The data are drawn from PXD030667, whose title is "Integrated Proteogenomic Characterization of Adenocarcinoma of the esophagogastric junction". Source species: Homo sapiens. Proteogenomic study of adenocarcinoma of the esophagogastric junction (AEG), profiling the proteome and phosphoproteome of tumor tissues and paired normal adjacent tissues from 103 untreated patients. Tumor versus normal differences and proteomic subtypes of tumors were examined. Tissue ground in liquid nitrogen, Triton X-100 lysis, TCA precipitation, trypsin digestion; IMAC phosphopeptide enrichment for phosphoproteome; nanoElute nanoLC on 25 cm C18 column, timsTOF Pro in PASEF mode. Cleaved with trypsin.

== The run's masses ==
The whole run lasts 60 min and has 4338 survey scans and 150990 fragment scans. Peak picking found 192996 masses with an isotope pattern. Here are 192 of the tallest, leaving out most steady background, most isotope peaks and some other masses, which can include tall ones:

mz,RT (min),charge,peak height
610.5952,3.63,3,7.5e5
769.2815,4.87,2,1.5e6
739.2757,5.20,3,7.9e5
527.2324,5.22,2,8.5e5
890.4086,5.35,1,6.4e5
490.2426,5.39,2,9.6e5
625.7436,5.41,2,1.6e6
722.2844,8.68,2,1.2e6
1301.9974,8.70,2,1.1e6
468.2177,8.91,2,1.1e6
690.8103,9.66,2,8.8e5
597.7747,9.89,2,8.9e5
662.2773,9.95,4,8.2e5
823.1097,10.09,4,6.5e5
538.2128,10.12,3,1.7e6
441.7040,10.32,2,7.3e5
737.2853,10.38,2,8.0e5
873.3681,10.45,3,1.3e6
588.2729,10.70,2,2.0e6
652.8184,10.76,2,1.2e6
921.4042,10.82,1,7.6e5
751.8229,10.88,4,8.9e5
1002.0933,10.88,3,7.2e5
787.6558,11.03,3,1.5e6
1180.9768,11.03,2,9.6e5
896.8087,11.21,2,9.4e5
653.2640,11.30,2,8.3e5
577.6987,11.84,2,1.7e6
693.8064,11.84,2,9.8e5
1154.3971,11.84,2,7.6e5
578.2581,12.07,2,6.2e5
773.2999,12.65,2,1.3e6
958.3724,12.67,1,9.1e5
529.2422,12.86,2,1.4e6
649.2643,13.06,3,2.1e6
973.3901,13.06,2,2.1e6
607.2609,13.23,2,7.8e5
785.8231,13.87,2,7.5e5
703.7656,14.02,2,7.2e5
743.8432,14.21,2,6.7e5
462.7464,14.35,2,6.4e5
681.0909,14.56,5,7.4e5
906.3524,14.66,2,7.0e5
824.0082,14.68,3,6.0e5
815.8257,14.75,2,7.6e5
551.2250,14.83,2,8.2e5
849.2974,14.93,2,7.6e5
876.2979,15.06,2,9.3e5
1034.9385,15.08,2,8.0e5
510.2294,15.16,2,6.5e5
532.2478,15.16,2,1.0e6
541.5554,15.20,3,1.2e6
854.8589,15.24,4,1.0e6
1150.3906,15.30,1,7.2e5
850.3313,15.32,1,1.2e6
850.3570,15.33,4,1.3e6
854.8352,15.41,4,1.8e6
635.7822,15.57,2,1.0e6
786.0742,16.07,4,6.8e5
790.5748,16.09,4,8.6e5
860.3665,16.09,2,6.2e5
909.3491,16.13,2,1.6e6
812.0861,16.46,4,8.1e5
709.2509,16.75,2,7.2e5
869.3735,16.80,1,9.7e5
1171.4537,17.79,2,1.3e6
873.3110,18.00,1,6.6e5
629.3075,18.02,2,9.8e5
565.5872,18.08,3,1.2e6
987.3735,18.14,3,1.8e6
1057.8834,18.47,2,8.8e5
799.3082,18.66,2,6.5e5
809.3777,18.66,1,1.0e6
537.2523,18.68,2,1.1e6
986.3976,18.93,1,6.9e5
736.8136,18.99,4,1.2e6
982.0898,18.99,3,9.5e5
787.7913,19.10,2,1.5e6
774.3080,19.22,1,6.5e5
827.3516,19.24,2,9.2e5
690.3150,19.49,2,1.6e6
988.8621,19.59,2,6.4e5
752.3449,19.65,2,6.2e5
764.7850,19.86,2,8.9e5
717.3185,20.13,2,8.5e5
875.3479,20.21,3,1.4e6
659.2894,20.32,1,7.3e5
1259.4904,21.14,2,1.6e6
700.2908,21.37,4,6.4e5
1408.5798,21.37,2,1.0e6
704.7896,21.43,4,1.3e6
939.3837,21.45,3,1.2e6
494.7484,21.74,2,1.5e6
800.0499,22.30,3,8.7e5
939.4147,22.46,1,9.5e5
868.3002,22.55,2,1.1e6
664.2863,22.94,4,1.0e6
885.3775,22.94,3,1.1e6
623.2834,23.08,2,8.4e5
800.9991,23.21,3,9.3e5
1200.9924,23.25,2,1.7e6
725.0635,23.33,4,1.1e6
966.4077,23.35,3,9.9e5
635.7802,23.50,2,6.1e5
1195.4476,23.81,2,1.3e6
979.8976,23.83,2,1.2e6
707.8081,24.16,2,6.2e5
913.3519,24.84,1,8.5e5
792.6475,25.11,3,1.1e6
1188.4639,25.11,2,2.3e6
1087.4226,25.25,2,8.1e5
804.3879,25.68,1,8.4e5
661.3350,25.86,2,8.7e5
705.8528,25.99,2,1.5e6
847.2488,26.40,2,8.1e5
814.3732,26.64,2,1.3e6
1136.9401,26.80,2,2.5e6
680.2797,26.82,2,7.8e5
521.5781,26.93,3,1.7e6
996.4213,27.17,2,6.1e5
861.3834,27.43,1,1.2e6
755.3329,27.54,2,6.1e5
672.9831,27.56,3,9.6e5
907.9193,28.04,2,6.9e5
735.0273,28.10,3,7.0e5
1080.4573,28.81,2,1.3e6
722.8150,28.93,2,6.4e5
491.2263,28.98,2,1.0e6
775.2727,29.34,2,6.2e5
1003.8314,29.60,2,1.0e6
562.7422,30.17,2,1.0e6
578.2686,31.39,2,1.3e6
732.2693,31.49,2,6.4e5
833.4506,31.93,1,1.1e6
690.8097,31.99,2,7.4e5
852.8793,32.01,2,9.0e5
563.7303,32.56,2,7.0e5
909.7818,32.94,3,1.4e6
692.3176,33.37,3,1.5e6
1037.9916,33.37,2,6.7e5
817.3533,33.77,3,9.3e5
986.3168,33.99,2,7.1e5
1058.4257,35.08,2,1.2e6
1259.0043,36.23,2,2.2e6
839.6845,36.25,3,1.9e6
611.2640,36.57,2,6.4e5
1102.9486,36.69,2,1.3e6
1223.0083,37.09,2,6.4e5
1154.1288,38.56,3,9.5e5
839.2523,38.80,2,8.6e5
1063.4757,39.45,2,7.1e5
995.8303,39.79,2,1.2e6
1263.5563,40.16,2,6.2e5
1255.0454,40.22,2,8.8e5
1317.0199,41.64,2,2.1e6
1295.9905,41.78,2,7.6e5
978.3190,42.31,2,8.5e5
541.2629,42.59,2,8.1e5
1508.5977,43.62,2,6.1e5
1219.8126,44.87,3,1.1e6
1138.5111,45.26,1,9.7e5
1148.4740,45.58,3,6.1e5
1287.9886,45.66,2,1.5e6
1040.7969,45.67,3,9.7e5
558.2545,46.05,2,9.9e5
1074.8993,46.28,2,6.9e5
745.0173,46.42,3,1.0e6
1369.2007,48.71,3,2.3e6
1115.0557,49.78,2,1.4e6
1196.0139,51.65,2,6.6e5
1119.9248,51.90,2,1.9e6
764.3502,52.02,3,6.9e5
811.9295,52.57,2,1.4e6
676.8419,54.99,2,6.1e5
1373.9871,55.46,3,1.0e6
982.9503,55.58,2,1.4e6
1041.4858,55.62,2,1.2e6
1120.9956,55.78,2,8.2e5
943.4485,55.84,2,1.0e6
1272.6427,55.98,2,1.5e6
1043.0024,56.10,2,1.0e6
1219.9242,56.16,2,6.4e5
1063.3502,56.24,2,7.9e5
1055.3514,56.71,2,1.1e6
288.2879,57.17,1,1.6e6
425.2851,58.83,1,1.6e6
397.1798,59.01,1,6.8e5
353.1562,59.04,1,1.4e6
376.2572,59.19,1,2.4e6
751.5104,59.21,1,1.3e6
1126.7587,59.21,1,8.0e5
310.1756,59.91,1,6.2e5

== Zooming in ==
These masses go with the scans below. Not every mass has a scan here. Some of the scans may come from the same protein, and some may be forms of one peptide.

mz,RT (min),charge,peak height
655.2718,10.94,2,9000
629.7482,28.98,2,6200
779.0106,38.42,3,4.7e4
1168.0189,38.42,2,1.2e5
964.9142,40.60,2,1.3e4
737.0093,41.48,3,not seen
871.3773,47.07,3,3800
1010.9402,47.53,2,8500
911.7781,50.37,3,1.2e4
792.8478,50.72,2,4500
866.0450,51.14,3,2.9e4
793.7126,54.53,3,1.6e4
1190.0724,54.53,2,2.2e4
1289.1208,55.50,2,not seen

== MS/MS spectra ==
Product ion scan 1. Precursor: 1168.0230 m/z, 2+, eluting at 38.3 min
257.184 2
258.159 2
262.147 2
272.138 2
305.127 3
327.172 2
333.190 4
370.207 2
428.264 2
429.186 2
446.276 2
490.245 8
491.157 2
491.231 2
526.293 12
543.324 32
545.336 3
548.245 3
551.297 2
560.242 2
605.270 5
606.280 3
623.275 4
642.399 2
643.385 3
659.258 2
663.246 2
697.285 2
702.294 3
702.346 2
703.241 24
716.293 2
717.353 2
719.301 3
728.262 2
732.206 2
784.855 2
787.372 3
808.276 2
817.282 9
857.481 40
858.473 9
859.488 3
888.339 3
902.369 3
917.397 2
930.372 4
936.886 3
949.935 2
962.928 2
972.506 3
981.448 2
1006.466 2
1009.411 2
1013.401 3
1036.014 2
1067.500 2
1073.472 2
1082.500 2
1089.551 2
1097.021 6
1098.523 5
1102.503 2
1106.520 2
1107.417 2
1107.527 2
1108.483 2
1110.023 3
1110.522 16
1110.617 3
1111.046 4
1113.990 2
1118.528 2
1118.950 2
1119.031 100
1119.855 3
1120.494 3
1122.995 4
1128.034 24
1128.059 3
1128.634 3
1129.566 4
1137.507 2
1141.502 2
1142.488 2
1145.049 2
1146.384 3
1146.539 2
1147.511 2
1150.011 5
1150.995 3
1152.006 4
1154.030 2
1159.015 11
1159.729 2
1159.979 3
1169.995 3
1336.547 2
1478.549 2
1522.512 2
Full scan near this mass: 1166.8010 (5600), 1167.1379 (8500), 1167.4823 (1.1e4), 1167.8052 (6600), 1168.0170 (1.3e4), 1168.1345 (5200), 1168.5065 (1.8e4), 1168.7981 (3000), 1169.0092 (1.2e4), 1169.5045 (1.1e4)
Top hit: TRS(ph)YDNLTTAC(cam)DNTVPLASR
Confidence: 85%
Other candidates: T(ph)RSYDNLTTAC(cam)DNTVPLASR 15%
Positional isomers that this scan does not fully resolve.
Protein: Phosphatidylinositol-3,5-bisphosphate 3-phosphatase MTMR3 (MTMR3, Q13615)
What each peak is for the leading candidate: {"258.159": "b(2)", "262.147": "y(2)", "327.172": "b(3)-H3PO4", "333.190": "y(3)", "428.264": "y(4)-H2O", "446.276": "y(4)", "490.245": "b(4)-H3PO4", "491.157": "int. C(cam)DNT", "526.293": "y(5)-NH3", "543.324": "y(5)", "605.270": "b(5)-H3PO4", "642.399": "y(6)", "703.241": "b(5)", "719.301": "b(6)-H3PO4", "817.282": "b(6)", "857.481": "y(8)", "888.339": "b(15)-NH3++", "902.369": "a(7)", "930.372": "b(7)", "936.886": "b(16)-NH3++", "972.506": "y(9)", "1013.401": "b(8)-H2O", "1108.483": "y(19)-H2O++", "1119.031": "precursor-H3PO4++", "1159.015": "precursor-H2O++", "1478.549": "b(12)"}

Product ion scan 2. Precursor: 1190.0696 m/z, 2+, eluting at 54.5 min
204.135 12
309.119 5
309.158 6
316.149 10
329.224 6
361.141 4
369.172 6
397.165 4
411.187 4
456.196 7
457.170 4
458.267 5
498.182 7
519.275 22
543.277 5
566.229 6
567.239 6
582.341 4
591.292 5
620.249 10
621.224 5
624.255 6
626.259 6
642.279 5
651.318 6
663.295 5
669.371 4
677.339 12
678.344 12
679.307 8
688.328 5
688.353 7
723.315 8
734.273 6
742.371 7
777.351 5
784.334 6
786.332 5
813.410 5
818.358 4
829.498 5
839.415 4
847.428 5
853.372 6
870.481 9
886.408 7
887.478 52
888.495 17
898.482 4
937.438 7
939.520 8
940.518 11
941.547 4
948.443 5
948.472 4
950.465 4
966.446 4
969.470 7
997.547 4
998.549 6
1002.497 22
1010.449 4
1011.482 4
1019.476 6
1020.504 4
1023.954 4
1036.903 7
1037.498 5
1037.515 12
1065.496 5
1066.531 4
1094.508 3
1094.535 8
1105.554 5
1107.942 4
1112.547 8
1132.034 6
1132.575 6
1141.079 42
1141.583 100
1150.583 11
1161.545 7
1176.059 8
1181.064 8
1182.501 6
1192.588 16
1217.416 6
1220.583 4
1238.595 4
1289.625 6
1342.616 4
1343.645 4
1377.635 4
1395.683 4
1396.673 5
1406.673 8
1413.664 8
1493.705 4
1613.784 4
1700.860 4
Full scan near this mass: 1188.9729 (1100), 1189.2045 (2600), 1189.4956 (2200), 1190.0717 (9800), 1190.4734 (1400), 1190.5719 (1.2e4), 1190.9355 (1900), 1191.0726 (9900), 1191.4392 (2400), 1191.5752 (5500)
Top hit: RS(ph)LELSSLAGPGEDPLSADSLGK
Confidence: 95%
Protein: Phosphatidylinositol-3,5-bisphosphate 3-phosphatase MTMR3 (MTMR3, Q13615)
What each peak is: {"204.135": "y(2)", "316.149": "int. DSL", "519.275": "y(5)", "566.229": "b(4)", "651.318": "a(5)", "677.339": "y(7)", "679.307": "b(5)", "853.372": "b(7)", "886.408": "b(17)-H2O++", "887.478": "y(9)", "939.520": "b(9)-H3PO4", "948.443": "b(8)-H2O", "966.446": "b(8)", "1002.497": "y(10)", "1019.476": "b(9)-H2O", "1037.498": "b(9)", "1094.535": "b(10)", "1141.079": "precursor-H3PO4++", "1141.583": "precursor-H3PO4++ 13C", "1181.064": "precursor-H2O++", "1342.616": "y(14)", "1377.635": "b(13)", "1395.683": "y(15)-H2O", "1396.673": "y(15)-NH3", "1413.664": "y(15)", "1613.784": "y(17)", "1700.860": "y(18)"}

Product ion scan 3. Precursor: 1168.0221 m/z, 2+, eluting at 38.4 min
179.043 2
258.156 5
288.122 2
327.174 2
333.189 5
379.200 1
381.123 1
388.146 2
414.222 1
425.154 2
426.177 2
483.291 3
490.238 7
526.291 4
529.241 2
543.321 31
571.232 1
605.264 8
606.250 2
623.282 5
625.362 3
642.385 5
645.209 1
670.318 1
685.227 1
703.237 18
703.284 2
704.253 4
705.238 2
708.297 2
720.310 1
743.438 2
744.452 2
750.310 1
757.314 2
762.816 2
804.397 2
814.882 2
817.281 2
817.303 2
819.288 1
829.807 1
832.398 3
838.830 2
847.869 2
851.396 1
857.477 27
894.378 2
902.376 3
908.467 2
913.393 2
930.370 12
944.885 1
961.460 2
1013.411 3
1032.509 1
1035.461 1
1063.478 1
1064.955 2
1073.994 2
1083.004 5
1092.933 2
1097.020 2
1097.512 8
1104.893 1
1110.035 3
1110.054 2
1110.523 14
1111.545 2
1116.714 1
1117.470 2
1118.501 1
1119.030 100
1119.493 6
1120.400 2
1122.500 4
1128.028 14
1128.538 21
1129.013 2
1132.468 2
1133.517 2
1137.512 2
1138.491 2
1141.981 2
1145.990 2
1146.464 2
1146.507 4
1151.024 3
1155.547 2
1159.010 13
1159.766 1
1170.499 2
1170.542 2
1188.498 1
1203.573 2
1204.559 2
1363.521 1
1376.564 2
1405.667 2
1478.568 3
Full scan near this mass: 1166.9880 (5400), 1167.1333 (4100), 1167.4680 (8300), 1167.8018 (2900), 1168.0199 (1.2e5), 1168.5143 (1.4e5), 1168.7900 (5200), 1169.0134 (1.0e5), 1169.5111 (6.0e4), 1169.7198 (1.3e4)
Same precursor as scan 1 and at about the same time. Recurring here: scan 1's b(5), b(6), b(7), b(12), y(3), y(5), y(6) and y(8).
Top hit: TRS(ph)YDNLTTAC(cam)DNTVPLASR
Confidence: 98%
Protein: Phosphatidylinositol-3,5-bisphosphate 3-phosphatase MTMR3 (MTMR3, Q13615)
What each peak is: {"258.156": "b(2)", "327.174": "b(3)-H3PO4", "333.189": "y(3)", "425.154": "b(3)", "490.238": "b(4)-H3PO4", "526.291": "y(5)-NH3", "543.321": "y(5)", "605.264": "b(5)-H3PO4", "625.362": "y(6)-NH3", "642.385": "y(6)", "685.227": "b(5)-H2O", "703.237": "b(5)", "743.438": "y(7)", "817.281": "b(6)", "832.398": "b(7)-H3PO4", "838.830": "b(14)-NH3++", "847.869": "b(15)-H3PO4++", "857.477": "y(8)", "902.376": "a(7)", "930.370": "b(7)", "1013.411": "b(8)-H2O", "1119.030": "precursor-H3PO4++", "1132.468": "b(9)", "1159.010": "precursor-H2O++", "1203.573": "y(11)", "1363.521": "b(11)", "1405.667": "y(13)", "1478.568": "b(12)"}

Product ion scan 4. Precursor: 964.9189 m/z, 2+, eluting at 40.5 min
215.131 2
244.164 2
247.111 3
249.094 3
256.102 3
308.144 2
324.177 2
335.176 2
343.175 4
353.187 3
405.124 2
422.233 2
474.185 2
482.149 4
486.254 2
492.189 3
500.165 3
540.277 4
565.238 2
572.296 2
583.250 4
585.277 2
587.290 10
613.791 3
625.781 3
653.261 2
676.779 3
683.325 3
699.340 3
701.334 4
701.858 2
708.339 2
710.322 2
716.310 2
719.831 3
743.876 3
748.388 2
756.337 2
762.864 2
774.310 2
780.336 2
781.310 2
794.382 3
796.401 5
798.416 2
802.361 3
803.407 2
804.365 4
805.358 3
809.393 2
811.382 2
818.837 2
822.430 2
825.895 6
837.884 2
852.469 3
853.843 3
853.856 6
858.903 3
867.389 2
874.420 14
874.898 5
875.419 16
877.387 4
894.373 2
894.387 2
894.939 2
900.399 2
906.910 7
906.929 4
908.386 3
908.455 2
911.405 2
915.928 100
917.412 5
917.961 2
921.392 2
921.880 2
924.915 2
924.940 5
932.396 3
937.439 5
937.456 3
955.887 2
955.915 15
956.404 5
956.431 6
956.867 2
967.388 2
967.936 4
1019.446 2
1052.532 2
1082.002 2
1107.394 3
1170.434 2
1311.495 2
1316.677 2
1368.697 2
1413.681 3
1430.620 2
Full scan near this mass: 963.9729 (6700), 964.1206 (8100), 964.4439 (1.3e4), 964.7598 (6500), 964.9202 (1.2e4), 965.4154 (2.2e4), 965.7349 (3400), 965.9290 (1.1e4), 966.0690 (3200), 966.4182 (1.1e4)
Top hit: SHKDDS(ph)ELDFSALC(cam)PK
Confidence: 75%
Other candidates: S(ph)HKDDSELDFSALC(cam)PK 15%
Positional isomers that this scan does not fully resolve.
Protein: Reticulophagy regulator 1 (RETREG1, Q9H6L5)
What each peak is for the leading candidate: {"244.164": "y(2)", "335.176": "b(3)-H2O", "353.187": "b(3)", "565.238": "b(5)-H2O", "583.250": "b(5)", "781.310": "b(7)-H3PO4", "822.430": "y(7)", "894.387": "b(8)-H3PO4", "915.928": "precursor-H3PO4++", "921.392": "y(15)++", "937.439": "y(8)", "955.915": "precursor-H2O++", "956.404": "precursor-NH3++", "1107.394": "b(9)"}

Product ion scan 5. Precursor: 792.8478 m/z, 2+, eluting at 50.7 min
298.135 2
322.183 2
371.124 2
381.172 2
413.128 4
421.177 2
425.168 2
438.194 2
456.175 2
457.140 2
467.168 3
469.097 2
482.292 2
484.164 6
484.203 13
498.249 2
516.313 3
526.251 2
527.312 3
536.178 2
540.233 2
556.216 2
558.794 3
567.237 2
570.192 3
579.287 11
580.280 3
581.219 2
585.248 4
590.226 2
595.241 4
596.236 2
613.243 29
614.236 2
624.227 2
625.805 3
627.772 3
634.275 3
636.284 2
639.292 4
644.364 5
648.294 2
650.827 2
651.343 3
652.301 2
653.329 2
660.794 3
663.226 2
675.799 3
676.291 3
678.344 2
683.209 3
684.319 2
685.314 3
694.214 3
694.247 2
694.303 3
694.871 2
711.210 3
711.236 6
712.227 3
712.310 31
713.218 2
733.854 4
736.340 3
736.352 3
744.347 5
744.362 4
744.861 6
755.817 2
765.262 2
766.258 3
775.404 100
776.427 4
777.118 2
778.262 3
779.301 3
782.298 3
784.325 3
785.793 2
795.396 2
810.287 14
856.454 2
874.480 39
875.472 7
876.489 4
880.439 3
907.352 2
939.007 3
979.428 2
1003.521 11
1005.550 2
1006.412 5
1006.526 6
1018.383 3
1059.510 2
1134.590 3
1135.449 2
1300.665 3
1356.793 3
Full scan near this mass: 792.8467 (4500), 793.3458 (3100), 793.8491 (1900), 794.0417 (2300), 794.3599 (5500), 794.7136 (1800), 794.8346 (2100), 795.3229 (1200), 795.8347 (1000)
Top hit: GEDS(ph)LEVPVEQFR
Confidence: 99%
Protein: Phosphatidylinositol-3,5-bisphosphate 3-phosphatase MTMR3 (MTMR3, Q13615)
What each peak is: {"322.183": "y(2)", "371.124": "b(4)-H3PO4", "469.097": "b(4)", "484.203": "b(5)-H3PO4", "579.287": "y(4)", "613.243": "b(6)-H3PO4", "650.827": "y(11)-H3PO4++", "678.344": "y(5)", "711.236": "b(6)", "712.310": "b(7)-H3PO4", "755.817": "y(12)-NH3++", "775.404": "y(6)", "782.298": "a(7)", "784.325": "precursor-NH3++", "810.287": "b(7)", "856.454": "y(7)-H2O", "874.480": "y(7)", "907.352": "b(8)", "1003.521": "y(8)", "1006.412": "b(9)", "1135.449": "b(10)", "1300.665": "y(11)-H3PO4"}

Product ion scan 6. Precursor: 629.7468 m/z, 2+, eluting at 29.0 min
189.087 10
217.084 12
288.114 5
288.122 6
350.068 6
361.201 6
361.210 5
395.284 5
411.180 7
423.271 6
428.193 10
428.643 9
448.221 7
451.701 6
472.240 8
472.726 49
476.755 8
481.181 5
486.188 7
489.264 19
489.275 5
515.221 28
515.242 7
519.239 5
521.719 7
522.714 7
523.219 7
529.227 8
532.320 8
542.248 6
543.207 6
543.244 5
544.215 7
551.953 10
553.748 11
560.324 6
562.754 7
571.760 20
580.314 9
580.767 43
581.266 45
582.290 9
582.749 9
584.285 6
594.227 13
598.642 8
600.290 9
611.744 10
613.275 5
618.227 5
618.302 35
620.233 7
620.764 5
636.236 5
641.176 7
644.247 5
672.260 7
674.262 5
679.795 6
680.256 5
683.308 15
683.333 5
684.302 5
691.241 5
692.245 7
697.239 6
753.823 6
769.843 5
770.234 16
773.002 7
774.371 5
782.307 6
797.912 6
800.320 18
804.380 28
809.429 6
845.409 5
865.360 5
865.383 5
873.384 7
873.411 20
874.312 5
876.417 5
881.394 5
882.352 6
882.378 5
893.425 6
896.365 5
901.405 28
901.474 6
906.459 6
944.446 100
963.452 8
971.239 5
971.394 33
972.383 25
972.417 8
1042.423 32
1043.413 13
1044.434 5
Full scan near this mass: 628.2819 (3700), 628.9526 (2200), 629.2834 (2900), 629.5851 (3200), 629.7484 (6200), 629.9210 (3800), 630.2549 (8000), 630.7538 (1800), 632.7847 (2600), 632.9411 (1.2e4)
Top hit: SEAS(ph)WEQVDK
Confidence: 99%
Protein: Phosphatidylinositol-3,5-bisphosphate 3-phosphatase MTMR3 (MTMR3, Q13615)
What each peak is: {"189.087": "a(2)", "217.084": "b(2)", "288.122": "b(3)", "361.210": "y(3)", "472.240": "y(4)-NH3", "472.726": "y(8)-H3PO4++", "486.188": "y(7)++", "489.264": "y(4)", "521.719": "y(8)++", "580.767": "precursor-H3PO4++", "581.266": "precursor-H3PO4++ 13C", "600.290": "y(5)-H2O", "618.302": "y(5)", "672.260": "b(6)-H3PO4", "770.234": "b(6)", "800.320": "b(7)-H3PO4", "804.380": "y(6)", "873.411": "y(7)-H3PO4", "944.446": "y(8)-H3PO4", "971.394": "y(7)", "1042.423": "y(8)"}

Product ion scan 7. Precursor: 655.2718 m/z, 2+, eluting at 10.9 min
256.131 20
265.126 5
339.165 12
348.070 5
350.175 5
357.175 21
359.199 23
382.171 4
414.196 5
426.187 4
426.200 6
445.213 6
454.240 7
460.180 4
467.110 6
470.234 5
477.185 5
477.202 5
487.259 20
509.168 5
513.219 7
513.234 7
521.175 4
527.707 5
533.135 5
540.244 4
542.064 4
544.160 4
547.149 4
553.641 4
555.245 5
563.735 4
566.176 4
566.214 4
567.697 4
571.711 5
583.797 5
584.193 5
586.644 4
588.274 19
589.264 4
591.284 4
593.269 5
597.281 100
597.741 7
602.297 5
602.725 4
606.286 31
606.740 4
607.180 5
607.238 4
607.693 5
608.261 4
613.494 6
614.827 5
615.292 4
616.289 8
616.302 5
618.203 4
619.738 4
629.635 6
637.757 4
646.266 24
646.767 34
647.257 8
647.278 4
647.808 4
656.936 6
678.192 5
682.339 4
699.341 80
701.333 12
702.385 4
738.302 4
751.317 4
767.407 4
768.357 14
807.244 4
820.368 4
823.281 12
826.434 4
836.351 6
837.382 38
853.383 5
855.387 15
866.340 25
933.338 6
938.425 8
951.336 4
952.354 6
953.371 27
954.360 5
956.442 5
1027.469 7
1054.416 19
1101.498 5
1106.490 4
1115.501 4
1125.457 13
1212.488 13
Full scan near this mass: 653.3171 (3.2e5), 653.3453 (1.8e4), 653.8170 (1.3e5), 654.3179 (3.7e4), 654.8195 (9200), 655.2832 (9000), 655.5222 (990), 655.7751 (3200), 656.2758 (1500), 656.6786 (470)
Top hit: PSATSS(ph)PDQPSR
Confidence: 99%
Protein: Phosphatidylinositol-3,5-bisphosphate 3-phosphatase MTMR3 (MTMR3, Q13615)
What each peak is: {"256.131": "b(3)", "339.165": "b(4)-H2O", "350.175": "y(6)++", "357.175": "b(4)", "359.199": "y(3)", "426.200": "b(5)-H2O", "470.234": "y(4)-NH3", "477.185": "y(8)++", "487.259": "y(4)", "513.234": "b(6)-H3PO4", "527.707": "y(9)++", "597.741": "y(11)-H2O++", "602.297": "y(5)", "606.286": "precursor-H3PO4++", "606.740": "y(11)++", "607.238": "y(11)++ 13C", "646.266": "precursor-H2O++", "646.767": "precursor-NH3++", "699.341": "y(6)", "768.357": "y(7)-H3PO4", "823.281": "b(8)", "853.383": "b(9)-H3PO4", "855.387": "y(8)-H3PO4", "866.340": "y(7)", "933.338": "b(9)-H2O", "951.336": "b(9)", "953.371": "y(8)", "956.442": "y(9)-H3PO4", "1027.469": "y(10)-H3PO4", "1054.416": "y(9)", "1125.457": "y(10)", "1212.488": "y(11)"}

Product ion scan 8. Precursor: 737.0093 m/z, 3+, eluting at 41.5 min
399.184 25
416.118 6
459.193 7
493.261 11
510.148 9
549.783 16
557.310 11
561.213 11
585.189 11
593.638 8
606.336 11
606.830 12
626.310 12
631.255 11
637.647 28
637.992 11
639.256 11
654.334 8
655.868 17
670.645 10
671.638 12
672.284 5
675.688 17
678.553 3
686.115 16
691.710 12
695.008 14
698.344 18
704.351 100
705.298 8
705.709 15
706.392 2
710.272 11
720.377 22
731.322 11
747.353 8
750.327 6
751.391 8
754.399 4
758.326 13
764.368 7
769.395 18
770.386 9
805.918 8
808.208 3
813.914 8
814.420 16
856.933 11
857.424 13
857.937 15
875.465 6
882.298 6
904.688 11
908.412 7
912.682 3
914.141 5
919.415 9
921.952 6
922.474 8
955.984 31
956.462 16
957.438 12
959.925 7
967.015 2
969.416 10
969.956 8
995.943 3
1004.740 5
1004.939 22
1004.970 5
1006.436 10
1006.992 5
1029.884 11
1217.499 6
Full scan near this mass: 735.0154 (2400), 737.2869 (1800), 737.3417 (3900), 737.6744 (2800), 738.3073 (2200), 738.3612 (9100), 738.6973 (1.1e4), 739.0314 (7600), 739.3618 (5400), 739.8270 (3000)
Top hit: SLS(ph)ESWEVINSKPDERPR
Confidence: 50%
Other candidates: S(ph)LSESWEVINSKPDERPR 35%
Positional isomers that this scan does not fully resolve.
Protein: Reticulophagy regulator 1 (RETREG1, Q9H6L5)
What each peak is for the leading candidate: {"399.184": "b(4)-H3PO4", "549.783": "y(9)++", "557.310": "y(4)", "606.336": "y(10)++", "654.334": "y(5)-H2O", "655.868": "y(11)++", "704.351": "precursor-H3PO4+++", "720.377": "y(12)++", "751.391": "y(6)-H2O", "769.395": "y(6)", "856.933": "y(14)++", "955.984": "y(16)-H3PO4++", "995.943": "y(16)-H2O++", "1004.970": "y(16)++"}

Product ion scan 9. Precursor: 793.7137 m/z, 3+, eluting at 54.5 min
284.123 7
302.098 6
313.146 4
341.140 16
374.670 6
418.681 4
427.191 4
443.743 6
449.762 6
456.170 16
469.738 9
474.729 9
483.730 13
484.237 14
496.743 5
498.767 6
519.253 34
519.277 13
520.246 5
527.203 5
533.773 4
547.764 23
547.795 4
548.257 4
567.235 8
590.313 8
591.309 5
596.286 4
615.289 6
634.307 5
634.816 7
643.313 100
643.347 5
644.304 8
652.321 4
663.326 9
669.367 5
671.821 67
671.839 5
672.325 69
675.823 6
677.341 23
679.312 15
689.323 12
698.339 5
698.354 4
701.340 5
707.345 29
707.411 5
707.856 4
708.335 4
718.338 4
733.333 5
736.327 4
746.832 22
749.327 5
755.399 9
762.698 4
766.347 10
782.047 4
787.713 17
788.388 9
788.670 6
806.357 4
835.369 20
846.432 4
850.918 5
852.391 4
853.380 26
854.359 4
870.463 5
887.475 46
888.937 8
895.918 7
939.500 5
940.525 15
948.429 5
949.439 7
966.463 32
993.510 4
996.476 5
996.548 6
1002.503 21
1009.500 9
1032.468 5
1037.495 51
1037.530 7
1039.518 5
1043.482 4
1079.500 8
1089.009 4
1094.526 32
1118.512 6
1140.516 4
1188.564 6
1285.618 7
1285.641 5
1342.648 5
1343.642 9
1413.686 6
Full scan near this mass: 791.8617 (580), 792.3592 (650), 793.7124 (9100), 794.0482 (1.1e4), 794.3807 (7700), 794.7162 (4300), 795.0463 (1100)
Same neutral mass as scan 2, at another charge and at about the same time. Shared peaks include that scan's b(8), b(9), b(10), y(5), y(7), y(9), y(10) and y(15).
Top hit: RS(ph)LELSSLAGPGEDPLSADSLGK
Confidence: 98%
Protein: Phosphatidylinositol-3,5-bisphosphate 3-phosphatase MTMR3 (MTMR3, Q13615)
What each peak is: {"284.123": "int. PGE", "302.098": "int. GED", "374.670": "b(6)-H2O++", "418.681": "b(7)-NH3++", "427.191": "b(7)++", "474.729": "b(8)-H2O++", "483.730": "b(8)++", "484.237": "int. PLSAD", "519.253": "b(9)++", "519.277": "y(5)", "547.764": "b(10)++", "590.313": "y(6)", "596.286": "b(11)++", "634.307": "y(13)-H2O++", "643.313": "y(13)++", "671.821": "y(14)++", "672.325": "y(14)++ 13C", "677.341": "y(7)", "679.312": "b(5)", "689.323": "b(13)++", "698.339": "y(15)-H2O++", "707.345": "y(15)++", "746.832": "b(14)++", "749.327": "b(6)-NH3", "755.399": "b(7)-H3PO4", "766.347": "b(6)", "787.713": "precursor-H2O+++", "835.369": "b(7)-H2O", "846.432": "b(17)-H3PO4++", "850.918": "y(18)++", "853.380": "b(7)", "870.463": "y(9)-NH3", "887.475": "y(9)", "949.439": "b(8)-NH3", "966.463": "b(8)", "996.548": "b(10)-H3PO4", "1002.503": "y(10)", "1009.500": "a(9)", "1037.495": "b(9)", "1039.518": "b(21)-H3PO4++", "1079.500": "b(21)-H2O++", "1094.526": "b(10)", "1188.564": "y(12)", "1285.618": "y(13)", "1342.648": "y(14)", "1413.686": "y(15)"}

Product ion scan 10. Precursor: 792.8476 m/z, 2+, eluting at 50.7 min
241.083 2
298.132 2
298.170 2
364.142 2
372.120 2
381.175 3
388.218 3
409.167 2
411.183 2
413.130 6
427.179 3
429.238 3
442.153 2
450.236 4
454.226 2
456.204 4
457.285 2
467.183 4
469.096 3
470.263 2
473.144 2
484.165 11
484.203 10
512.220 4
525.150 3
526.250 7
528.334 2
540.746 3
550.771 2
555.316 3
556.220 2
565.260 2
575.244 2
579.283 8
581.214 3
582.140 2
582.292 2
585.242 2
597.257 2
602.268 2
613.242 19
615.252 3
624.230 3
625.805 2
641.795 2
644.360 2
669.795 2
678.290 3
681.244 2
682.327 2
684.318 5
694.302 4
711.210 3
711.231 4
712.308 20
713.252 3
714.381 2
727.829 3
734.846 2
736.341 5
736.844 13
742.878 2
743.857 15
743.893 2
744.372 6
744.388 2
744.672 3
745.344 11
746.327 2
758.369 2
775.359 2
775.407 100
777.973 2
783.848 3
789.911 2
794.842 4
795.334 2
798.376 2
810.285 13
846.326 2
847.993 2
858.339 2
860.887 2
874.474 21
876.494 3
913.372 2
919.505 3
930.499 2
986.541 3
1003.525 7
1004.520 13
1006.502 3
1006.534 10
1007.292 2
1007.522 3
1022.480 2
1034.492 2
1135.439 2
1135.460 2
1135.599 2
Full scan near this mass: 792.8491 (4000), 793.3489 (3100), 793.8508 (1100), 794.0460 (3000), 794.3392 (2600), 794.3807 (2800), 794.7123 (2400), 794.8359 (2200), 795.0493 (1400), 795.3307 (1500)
Same precursor as scan 5 and at about the same time. Shared peaks include that scan's b(4), b(6), b(7), b(10), y(4), y(6), y(7) and y(8).
Top hit: GEDS(ph)LEVPVEQFR
Confidence: 99%
Protein: Phosphatidylinositol-3,5-bisphosphate 3-phosphatase MTMR3 (MTMR3, Q13615)
What each peak is: {"429.238": "y(7)-NH3++", "454.226": "int. PVEQ", "469.096": "b(4)", "484.203": "b(5)-H3PO4", "579.283": "y(4)", "613.242": "b(6)-H3PO4", "711.231": "b(6)", "712.308": "b(7)-H3PO4", "743.857": "precursor-H3PO4++", "758.369": "y(6)-NH3", "775.407": "y(6)", "783.848": "precursor-H2O++", "810.285": "b(7)", "874.474": "y(7)", "1003.525": "y(8)", "1135.460": "b(10)"}

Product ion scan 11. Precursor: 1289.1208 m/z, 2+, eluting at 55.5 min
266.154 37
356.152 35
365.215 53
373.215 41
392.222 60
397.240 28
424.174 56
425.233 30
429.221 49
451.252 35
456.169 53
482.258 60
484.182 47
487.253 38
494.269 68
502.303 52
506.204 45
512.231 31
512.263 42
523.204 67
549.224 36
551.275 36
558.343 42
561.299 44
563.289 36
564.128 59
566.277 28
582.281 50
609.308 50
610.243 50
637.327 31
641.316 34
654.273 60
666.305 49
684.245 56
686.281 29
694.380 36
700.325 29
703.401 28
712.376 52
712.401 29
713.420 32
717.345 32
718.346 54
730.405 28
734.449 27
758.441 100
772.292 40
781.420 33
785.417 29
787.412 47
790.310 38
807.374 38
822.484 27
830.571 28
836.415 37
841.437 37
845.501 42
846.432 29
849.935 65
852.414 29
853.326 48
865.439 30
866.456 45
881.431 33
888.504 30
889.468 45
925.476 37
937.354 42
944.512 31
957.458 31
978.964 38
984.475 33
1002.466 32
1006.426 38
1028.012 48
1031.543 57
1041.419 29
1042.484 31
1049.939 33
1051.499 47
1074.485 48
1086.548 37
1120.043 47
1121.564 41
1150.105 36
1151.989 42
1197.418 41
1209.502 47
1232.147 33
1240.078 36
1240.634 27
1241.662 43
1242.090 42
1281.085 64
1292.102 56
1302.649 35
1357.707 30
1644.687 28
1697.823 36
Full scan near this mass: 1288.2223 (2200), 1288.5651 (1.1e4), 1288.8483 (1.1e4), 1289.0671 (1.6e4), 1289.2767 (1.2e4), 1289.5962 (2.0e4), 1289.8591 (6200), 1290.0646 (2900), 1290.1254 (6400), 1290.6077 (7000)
Top hit: S(ph)LELSSLAGPGEDPLSADSLGKPTR
Confidence: 90%
Protein: Phosphatidylinositol-3,5-bisphosphate 3-phosphatase MTMR3 (MTMR3, Q13615)
What each peak is: {"373.215": "y(3)", "425.233": "b(4)-H3PO4", "512.263": "b(5)-H3PO4", "523.204": "b(4)", "558.343": "y(5)", "610.243": "b(5)", "712.376": "b(7)-H3PO4", "758.441": "y(7)", "944.512": "y(9)", "1028.012": "y(21)++", "1031.543": "y(10)", "1074.485": "b(11)-H2O", "1241.662": "y(12)"}

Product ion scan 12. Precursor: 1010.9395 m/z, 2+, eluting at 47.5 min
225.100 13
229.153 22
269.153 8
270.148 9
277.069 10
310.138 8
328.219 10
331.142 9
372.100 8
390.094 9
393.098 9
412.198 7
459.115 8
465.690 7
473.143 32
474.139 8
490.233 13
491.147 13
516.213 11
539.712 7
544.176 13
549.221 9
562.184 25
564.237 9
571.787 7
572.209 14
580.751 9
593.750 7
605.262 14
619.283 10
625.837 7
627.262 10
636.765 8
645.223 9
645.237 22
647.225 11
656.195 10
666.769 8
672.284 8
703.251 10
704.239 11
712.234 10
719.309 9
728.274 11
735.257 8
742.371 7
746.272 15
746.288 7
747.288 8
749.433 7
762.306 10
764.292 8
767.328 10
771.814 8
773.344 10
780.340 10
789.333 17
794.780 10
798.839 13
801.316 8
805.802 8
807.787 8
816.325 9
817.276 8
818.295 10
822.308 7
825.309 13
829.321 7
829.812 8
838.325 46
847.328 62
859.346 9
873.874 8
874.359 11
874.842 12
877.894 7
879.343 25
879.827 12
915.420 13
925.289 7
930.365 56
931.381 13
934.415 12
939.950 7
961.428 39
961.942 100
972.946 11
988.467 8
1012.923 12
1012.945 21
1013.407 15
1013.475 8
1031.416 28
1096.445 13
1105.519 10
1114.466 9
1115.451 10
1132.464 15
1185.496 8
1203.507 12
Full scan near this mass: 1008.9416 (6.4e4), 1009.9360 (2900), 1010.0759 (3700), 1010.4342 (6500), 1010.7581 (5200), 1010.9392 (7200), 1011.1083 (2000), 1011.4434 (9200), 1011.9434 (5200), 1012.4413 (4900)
Relative to scan 3, the neutral mass is about 314.17 Da lighter. Shared peaks include scan 3's b(5), b(6), b(7) and b(9). Moved by the same mass: scan 3's y(5) to 229.153 (y(2) here), y(6) to 328.219 (y(3) here).
Top hit: TRS(ph)YDNLTTAC(cam)DNTVPL
Confidence: 90%
Protein: Phosphatidylinositol-3,5-bisphosphate 3-phosphatase MTMR3 (MTMR3, Q13615)
What each peak is: {"229.153": "y(2)", "328.219": "y(3)", "490.233": "b(4)-H3PO4", "516.213": "b(8)++", "593.750": "b(10)-NH3++", "605.262": "b(5)-H3PO4", "703.251": "b(5)", "719.309": "b(6)-H3PO4", "817.276": "b(6)", "838.325": "b(14)-H2O++", "847.328": "b(14)++", "930.365": "b(7)", "961.942": "precursor-H3PO4++", "1013.407": "b(8)-H2O", "1031.416": "b(8)", "1105.519": "b(10)-H3PO4", "1114.466": "b(9)-H2O", "1115.451": "b(9)-NH3", "1132.464": "b(9)", "1185.496": "b(10)-H2O", "1203.507": "b(10)"}

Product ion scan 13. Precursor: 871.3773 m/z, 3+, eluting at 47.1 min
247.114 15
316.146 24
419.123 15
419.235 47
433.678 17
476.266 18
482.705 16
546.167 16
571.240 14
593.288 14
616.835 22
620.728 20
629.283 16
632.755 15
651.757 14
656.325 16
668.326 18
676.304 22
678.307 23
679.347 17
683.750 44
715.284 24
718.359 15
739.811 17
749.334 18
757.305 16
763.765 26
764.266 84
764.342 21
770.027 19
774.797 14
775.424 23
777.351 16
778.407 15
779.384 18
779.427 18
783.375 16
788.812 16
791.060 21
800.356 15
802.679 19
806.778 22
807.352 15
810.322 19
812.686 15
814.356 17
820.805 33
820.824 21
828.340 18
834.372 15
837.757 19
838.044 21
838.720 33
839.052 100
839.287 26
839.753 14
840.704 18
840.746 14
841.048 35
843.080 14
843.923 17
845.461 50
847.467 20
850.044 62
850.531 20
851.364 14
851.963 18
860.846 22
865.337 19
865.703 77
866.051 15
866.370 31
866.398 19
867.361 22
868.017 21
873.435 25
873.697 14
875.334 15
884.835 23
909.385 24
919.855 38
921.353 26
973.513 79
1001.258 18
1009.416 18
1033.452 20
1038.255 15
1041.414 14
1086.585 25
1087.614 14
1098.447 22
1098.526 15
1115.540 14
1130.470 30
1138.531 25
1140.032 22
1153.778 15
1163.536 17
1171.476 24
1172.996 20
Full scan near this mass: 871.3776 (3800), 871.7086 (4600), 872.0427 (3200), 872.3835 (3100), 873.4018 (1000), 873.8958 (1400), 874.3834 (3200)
Top hit: (ac)-M(ox)DEETRHS(ph)LEC(cam)IQANQIFPR
Confidence: 60%
Other candidates: (ac)-M(ox)DEET(ph)RHSLEC(cam)IQANQIFPR 30%
Positional isomers that this scan does not fully resolve.
Protein: Phosphatidylinositol-3,5-bisphosphate 3-phosphatase MTMR3 (MTMR3, Q13615)
What each peak is for the leading candidate: {"419.235": "y(3)", "683.750": "b(10)++", "763.765": "b(11)++", "779.384": "y(13)-H3PO4++", "838.720": "precursor-H3PO4+++", "845.461": "y(7)", "850.044": "precursor-CH4SO+++", "865.703": "precursor-NH3+++", "875.334": "b(13)-H2O++", "919.855": "b(14)++", "973.513": "y(8)", "1086.585": "y(9)"}

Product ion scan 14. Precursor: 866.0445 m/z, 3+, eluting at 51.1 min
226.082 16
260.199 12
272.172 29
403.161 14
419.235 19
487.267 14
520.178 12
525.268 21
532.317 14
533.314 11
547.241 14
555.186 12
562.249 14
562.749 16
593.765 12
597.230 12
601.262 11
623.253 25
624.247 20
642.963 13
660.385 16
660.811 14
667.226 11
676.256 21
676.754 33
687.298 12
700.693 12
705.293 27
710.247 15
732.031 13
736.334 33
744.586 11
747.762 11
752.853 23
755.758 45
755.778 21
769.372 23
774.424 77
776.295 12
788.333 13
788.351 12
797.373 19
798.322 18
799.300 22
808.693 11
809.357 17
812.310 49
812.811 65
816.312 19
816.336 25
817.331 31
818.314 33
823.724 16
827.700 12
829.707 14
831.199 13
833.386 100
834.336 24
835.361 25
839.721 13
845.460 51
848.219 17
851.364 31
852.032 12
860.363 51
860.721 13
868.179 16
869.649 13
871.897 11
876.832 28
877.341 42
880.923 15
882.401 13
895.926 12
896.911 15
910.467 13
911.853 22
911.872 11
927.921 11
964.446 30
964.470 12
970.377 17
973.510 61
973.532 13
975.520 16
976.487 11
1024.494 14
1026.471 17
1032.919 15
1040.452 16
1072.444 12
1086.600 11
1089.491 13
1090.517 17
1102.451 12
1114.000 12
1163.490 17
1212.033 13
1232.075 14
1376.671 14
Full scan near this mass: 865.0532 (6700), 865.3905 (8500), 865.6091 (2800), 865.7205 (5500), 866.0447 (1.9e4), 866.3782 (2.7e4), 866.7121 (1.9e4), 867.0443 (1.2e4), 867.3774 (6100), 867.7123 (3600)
Top hit: (ac)-MDEETRHS(ph)LEC(cam)IQANQIFPR
Confidence: 90%
Other candidates: (ac)-MDEET(ph)RHSLEC(cam)IQANQIFPR 5%
Positional isomers that this scan does not fully resolve.
Protein: Phosphatidylinositol-3,5-bisphosphate 3-phosphatase MTMR3 (MTMR3, Q13615)
What each peak is for the leading candidate: {"272.172": "y(2)", "403.161": "int. LEC(cam)", "419.235": "y(3)", "487.267": "y(8)++", "532.317": "y(4)", "562.249": "b(9)-H3PO4++", "562.749": "b(9)-H3PO4++ 13C", "660.385": "y(5)", "755.778": "b(11)++", "774.424": "y(6)", "812.310": "b(12)++", "812.811": "b(12)++ 13C", "833.386": "precursor-H3PO4+++", "845.460": "y(7)", "860.363": "precursor-NH3+++", "896.911": "y(14)++", "911.853": "b(14)++", "973.532": "y(8)", "976.487": "y(16)-H3PO4++", "1032.919": "b(16)++", "1040.452": "b(17)-H3PO4++", "1086.600": "y(9)", "1114.000": "b(18)-H3PO4++", "1212.033": "y(19)++"}

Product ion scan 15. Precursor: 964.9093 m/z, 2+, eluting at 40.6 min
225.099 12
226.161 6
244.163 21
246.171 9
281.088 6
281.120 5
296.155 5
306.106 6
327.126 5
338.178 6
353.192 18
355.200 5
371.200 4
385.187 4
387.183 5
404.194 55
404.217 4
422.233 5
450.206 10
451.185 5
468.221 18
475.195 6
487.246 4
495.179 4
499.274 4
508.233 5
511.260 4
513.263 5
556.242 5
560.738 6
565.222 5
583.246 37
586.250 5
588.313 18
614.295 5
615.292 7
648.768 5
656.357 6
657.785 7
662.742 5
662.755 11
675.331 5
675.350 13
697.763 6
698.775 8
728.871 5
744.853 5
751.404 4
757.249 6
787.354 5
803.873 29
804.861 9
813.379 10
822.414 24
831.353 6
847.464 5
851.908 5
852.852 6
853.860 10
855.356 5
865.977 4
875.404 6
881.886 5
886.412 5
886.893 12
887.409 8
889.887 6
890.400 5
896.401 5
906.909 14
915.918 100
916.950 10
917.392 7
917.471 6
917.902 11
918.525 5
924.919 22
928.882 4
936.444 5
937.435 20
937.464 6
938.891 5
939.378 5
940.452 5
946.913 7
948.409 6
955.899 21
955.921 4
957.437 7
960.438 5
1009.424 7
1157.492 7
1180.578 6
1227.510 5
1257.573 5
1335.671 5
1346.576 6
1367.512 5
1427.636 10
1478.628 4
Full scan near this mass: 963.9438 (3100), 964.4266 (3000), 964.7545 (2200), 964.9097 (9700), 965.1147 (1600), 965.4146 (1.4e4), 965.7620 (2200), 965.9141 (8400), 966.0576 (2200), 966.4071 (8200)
Top hit: SHKDDS(ph)ELDFSALC(cam)PK
Confidence: 99%
Protein: Reticulophagy regulator 1 (RETREG1, Q9H6L5)
What each peak is: {"225.099": "b(2)", "244.163": "y(2)", "353.192": "b(3)", "404.194": "y(3)", "450.206": "b(4)-H2O", "451.185": "b(4)-NH3", "468.221": "b(4)", "583.246": "b(5)", "588.313": "y(5)", "657.785": "b(12)-H3PO4++", "662.742": "b(11)-NH3++", "675.350": "y(6)", "697.763": "b(12)-H2O++", "803.873": "y(14)-H3PO4++", "822.414": "y(7)", "852.852": "y(14)++", "915.918": "precursor-H3PO4++", "937.435": "y(8)", "955.899": "precursor-H2O++", "1009.424": "b(9)-H3PO4", "1346.576": "y(11)", "1427.636": "b(13)-H3PO4", "1478.628": "y(13)-H3PO4"}

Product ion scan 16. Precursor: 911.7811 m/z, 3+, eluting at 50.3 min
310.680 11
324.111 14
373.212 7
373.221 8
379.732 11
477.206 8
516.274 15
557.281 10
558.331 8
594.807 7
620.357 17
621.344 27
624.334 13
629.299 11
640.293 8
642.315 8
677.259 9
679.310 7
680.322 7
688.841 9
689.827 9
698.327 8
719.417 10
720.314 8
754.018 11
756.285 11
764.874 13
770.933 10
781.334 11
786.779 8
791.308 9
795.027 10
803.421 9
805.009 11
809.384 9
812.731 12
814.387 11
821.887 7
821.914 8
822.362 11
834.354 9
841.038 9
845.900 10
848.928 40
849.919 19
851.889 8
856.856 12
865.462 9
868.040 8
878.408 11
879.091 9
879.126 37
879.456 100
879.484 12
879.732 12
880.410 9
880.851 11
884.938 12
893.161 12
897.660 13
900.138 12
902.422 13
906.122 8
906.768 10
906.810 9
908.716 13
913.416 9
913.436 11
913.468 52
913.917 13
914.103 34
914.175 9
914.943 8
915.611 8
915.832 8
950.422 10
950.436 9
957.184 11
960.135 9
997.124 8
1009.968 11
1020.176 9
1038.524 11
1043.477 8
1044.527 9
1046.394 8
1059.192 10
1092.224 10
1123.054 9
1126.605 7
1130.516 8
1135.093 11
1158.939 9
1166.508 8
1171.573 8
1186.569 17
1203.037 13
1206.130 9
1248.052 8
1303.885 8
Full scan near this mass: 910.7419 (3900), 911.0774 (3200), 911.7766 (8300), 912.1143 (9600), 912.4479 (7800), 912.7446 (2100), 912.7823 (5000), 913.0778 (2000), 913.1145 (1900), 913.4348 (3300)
Top hit: RS(ph)LELSSLAGPGEDPLSADSLGKPTR
Confidence: 45%
Other candidates: RSLELS(ph)SLAGPGEDPLSADSLGKPTR 25%; RSLELSS(ph)LAGPGEDPLSADSLGKPTR 15%
Positional isomers that this scan does not fully resolve.
Protein: Phosphatidylinositol-3,5-bisphosphate 3-phosphatase MTMR3 (MTMR3, Q13615)
What each peak is for the leading candidate: {"324.111": "b(2)", "373.221": "y(3)", "379.732": "y(7)++", "516.274": "y(10)++", "558.331": "y(5)", "621.344": "y(12)++", "679.310": "b(5)", "680.322": "b(13)-H2O++", "848.928": "y(17)++", "851.889": "b(16)++", "879.126": "precursor-H3PO4+++", "879.456": "precursor-H3PO4+++ 13C", "906.122": "precursor-NH3+++", "1126.605": "y(11)-H2O"}

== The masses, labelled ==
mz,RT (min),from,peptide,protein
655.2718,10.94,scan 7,PSATSS(ph)PDQPSR,MTMR3
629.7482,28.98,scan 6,SEAS(ph)WEQVDK,MTMR3
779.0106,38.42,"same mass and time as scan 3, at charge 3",TRS(ph)YDNLTTAC(cam)DNTVPLASR,MTMR3
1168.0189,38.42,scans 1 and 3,TRS(ph)YDNLTTAC(cam)DNTVPLASR,MTMR3
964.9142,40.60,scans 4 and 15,SHKDDS(ph)ELDFSALC(cam)PK,RETREG1
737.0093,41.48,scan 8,SLS(ph)ESWEVINSKPDERPR (site uncertain),RETREG1
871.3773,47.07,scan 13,(ac)-M(ox)DEETRHS(ph)LEC(cam)IQANQIFPR (site uncertain),MTMR3
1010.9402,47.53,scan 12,TRS(ph)YDNLTTAC(cam)DNTVPL,MTMR3
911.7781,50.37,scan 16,RS(ph)LELSSLAGPGEDPLSADSLGKPTR (site uncertain),MTMR3
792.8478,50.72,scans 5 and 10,GEDS(ph)LEVPVEQFR,MTMR3
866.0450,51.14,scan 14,(ac)-MDEETRHS(ph)LEC(cam)IQANQIFPR (site uncertain),MTMR3
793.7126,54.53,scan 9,RS(ph)LELSSLAGPGEDPLSADSLGK,MTMR3
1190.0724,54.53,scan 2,RS(ph)LELSSLAGPGEDPLSADSLGK,MTMR3
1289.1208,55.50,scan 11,S(ph)LELSSLAGPGEDPLSADSLGKPTR,MTMR3

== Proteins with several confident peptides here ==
- Scans 1, 2, 3, 5, 6, 7, 9, 10, 11, 12, 13, 14 and 16: 9 peptides of Phosphatidylinositol-3,5-bisphosphate 3-phosphatase MTMR3 (MTMR3, Q13615). These scans cover residues 1-20, 611-630, 646-671, 785-797, 1001-1012 and 1099-1108 of its 1198 residues.
- Scans 4, 8 and 15: 2 peptides of Reticulophagy regulator 1 (RETREG1, Q9H6L5). These scans cover residues 149-166 and 276-291 of its 497 residues.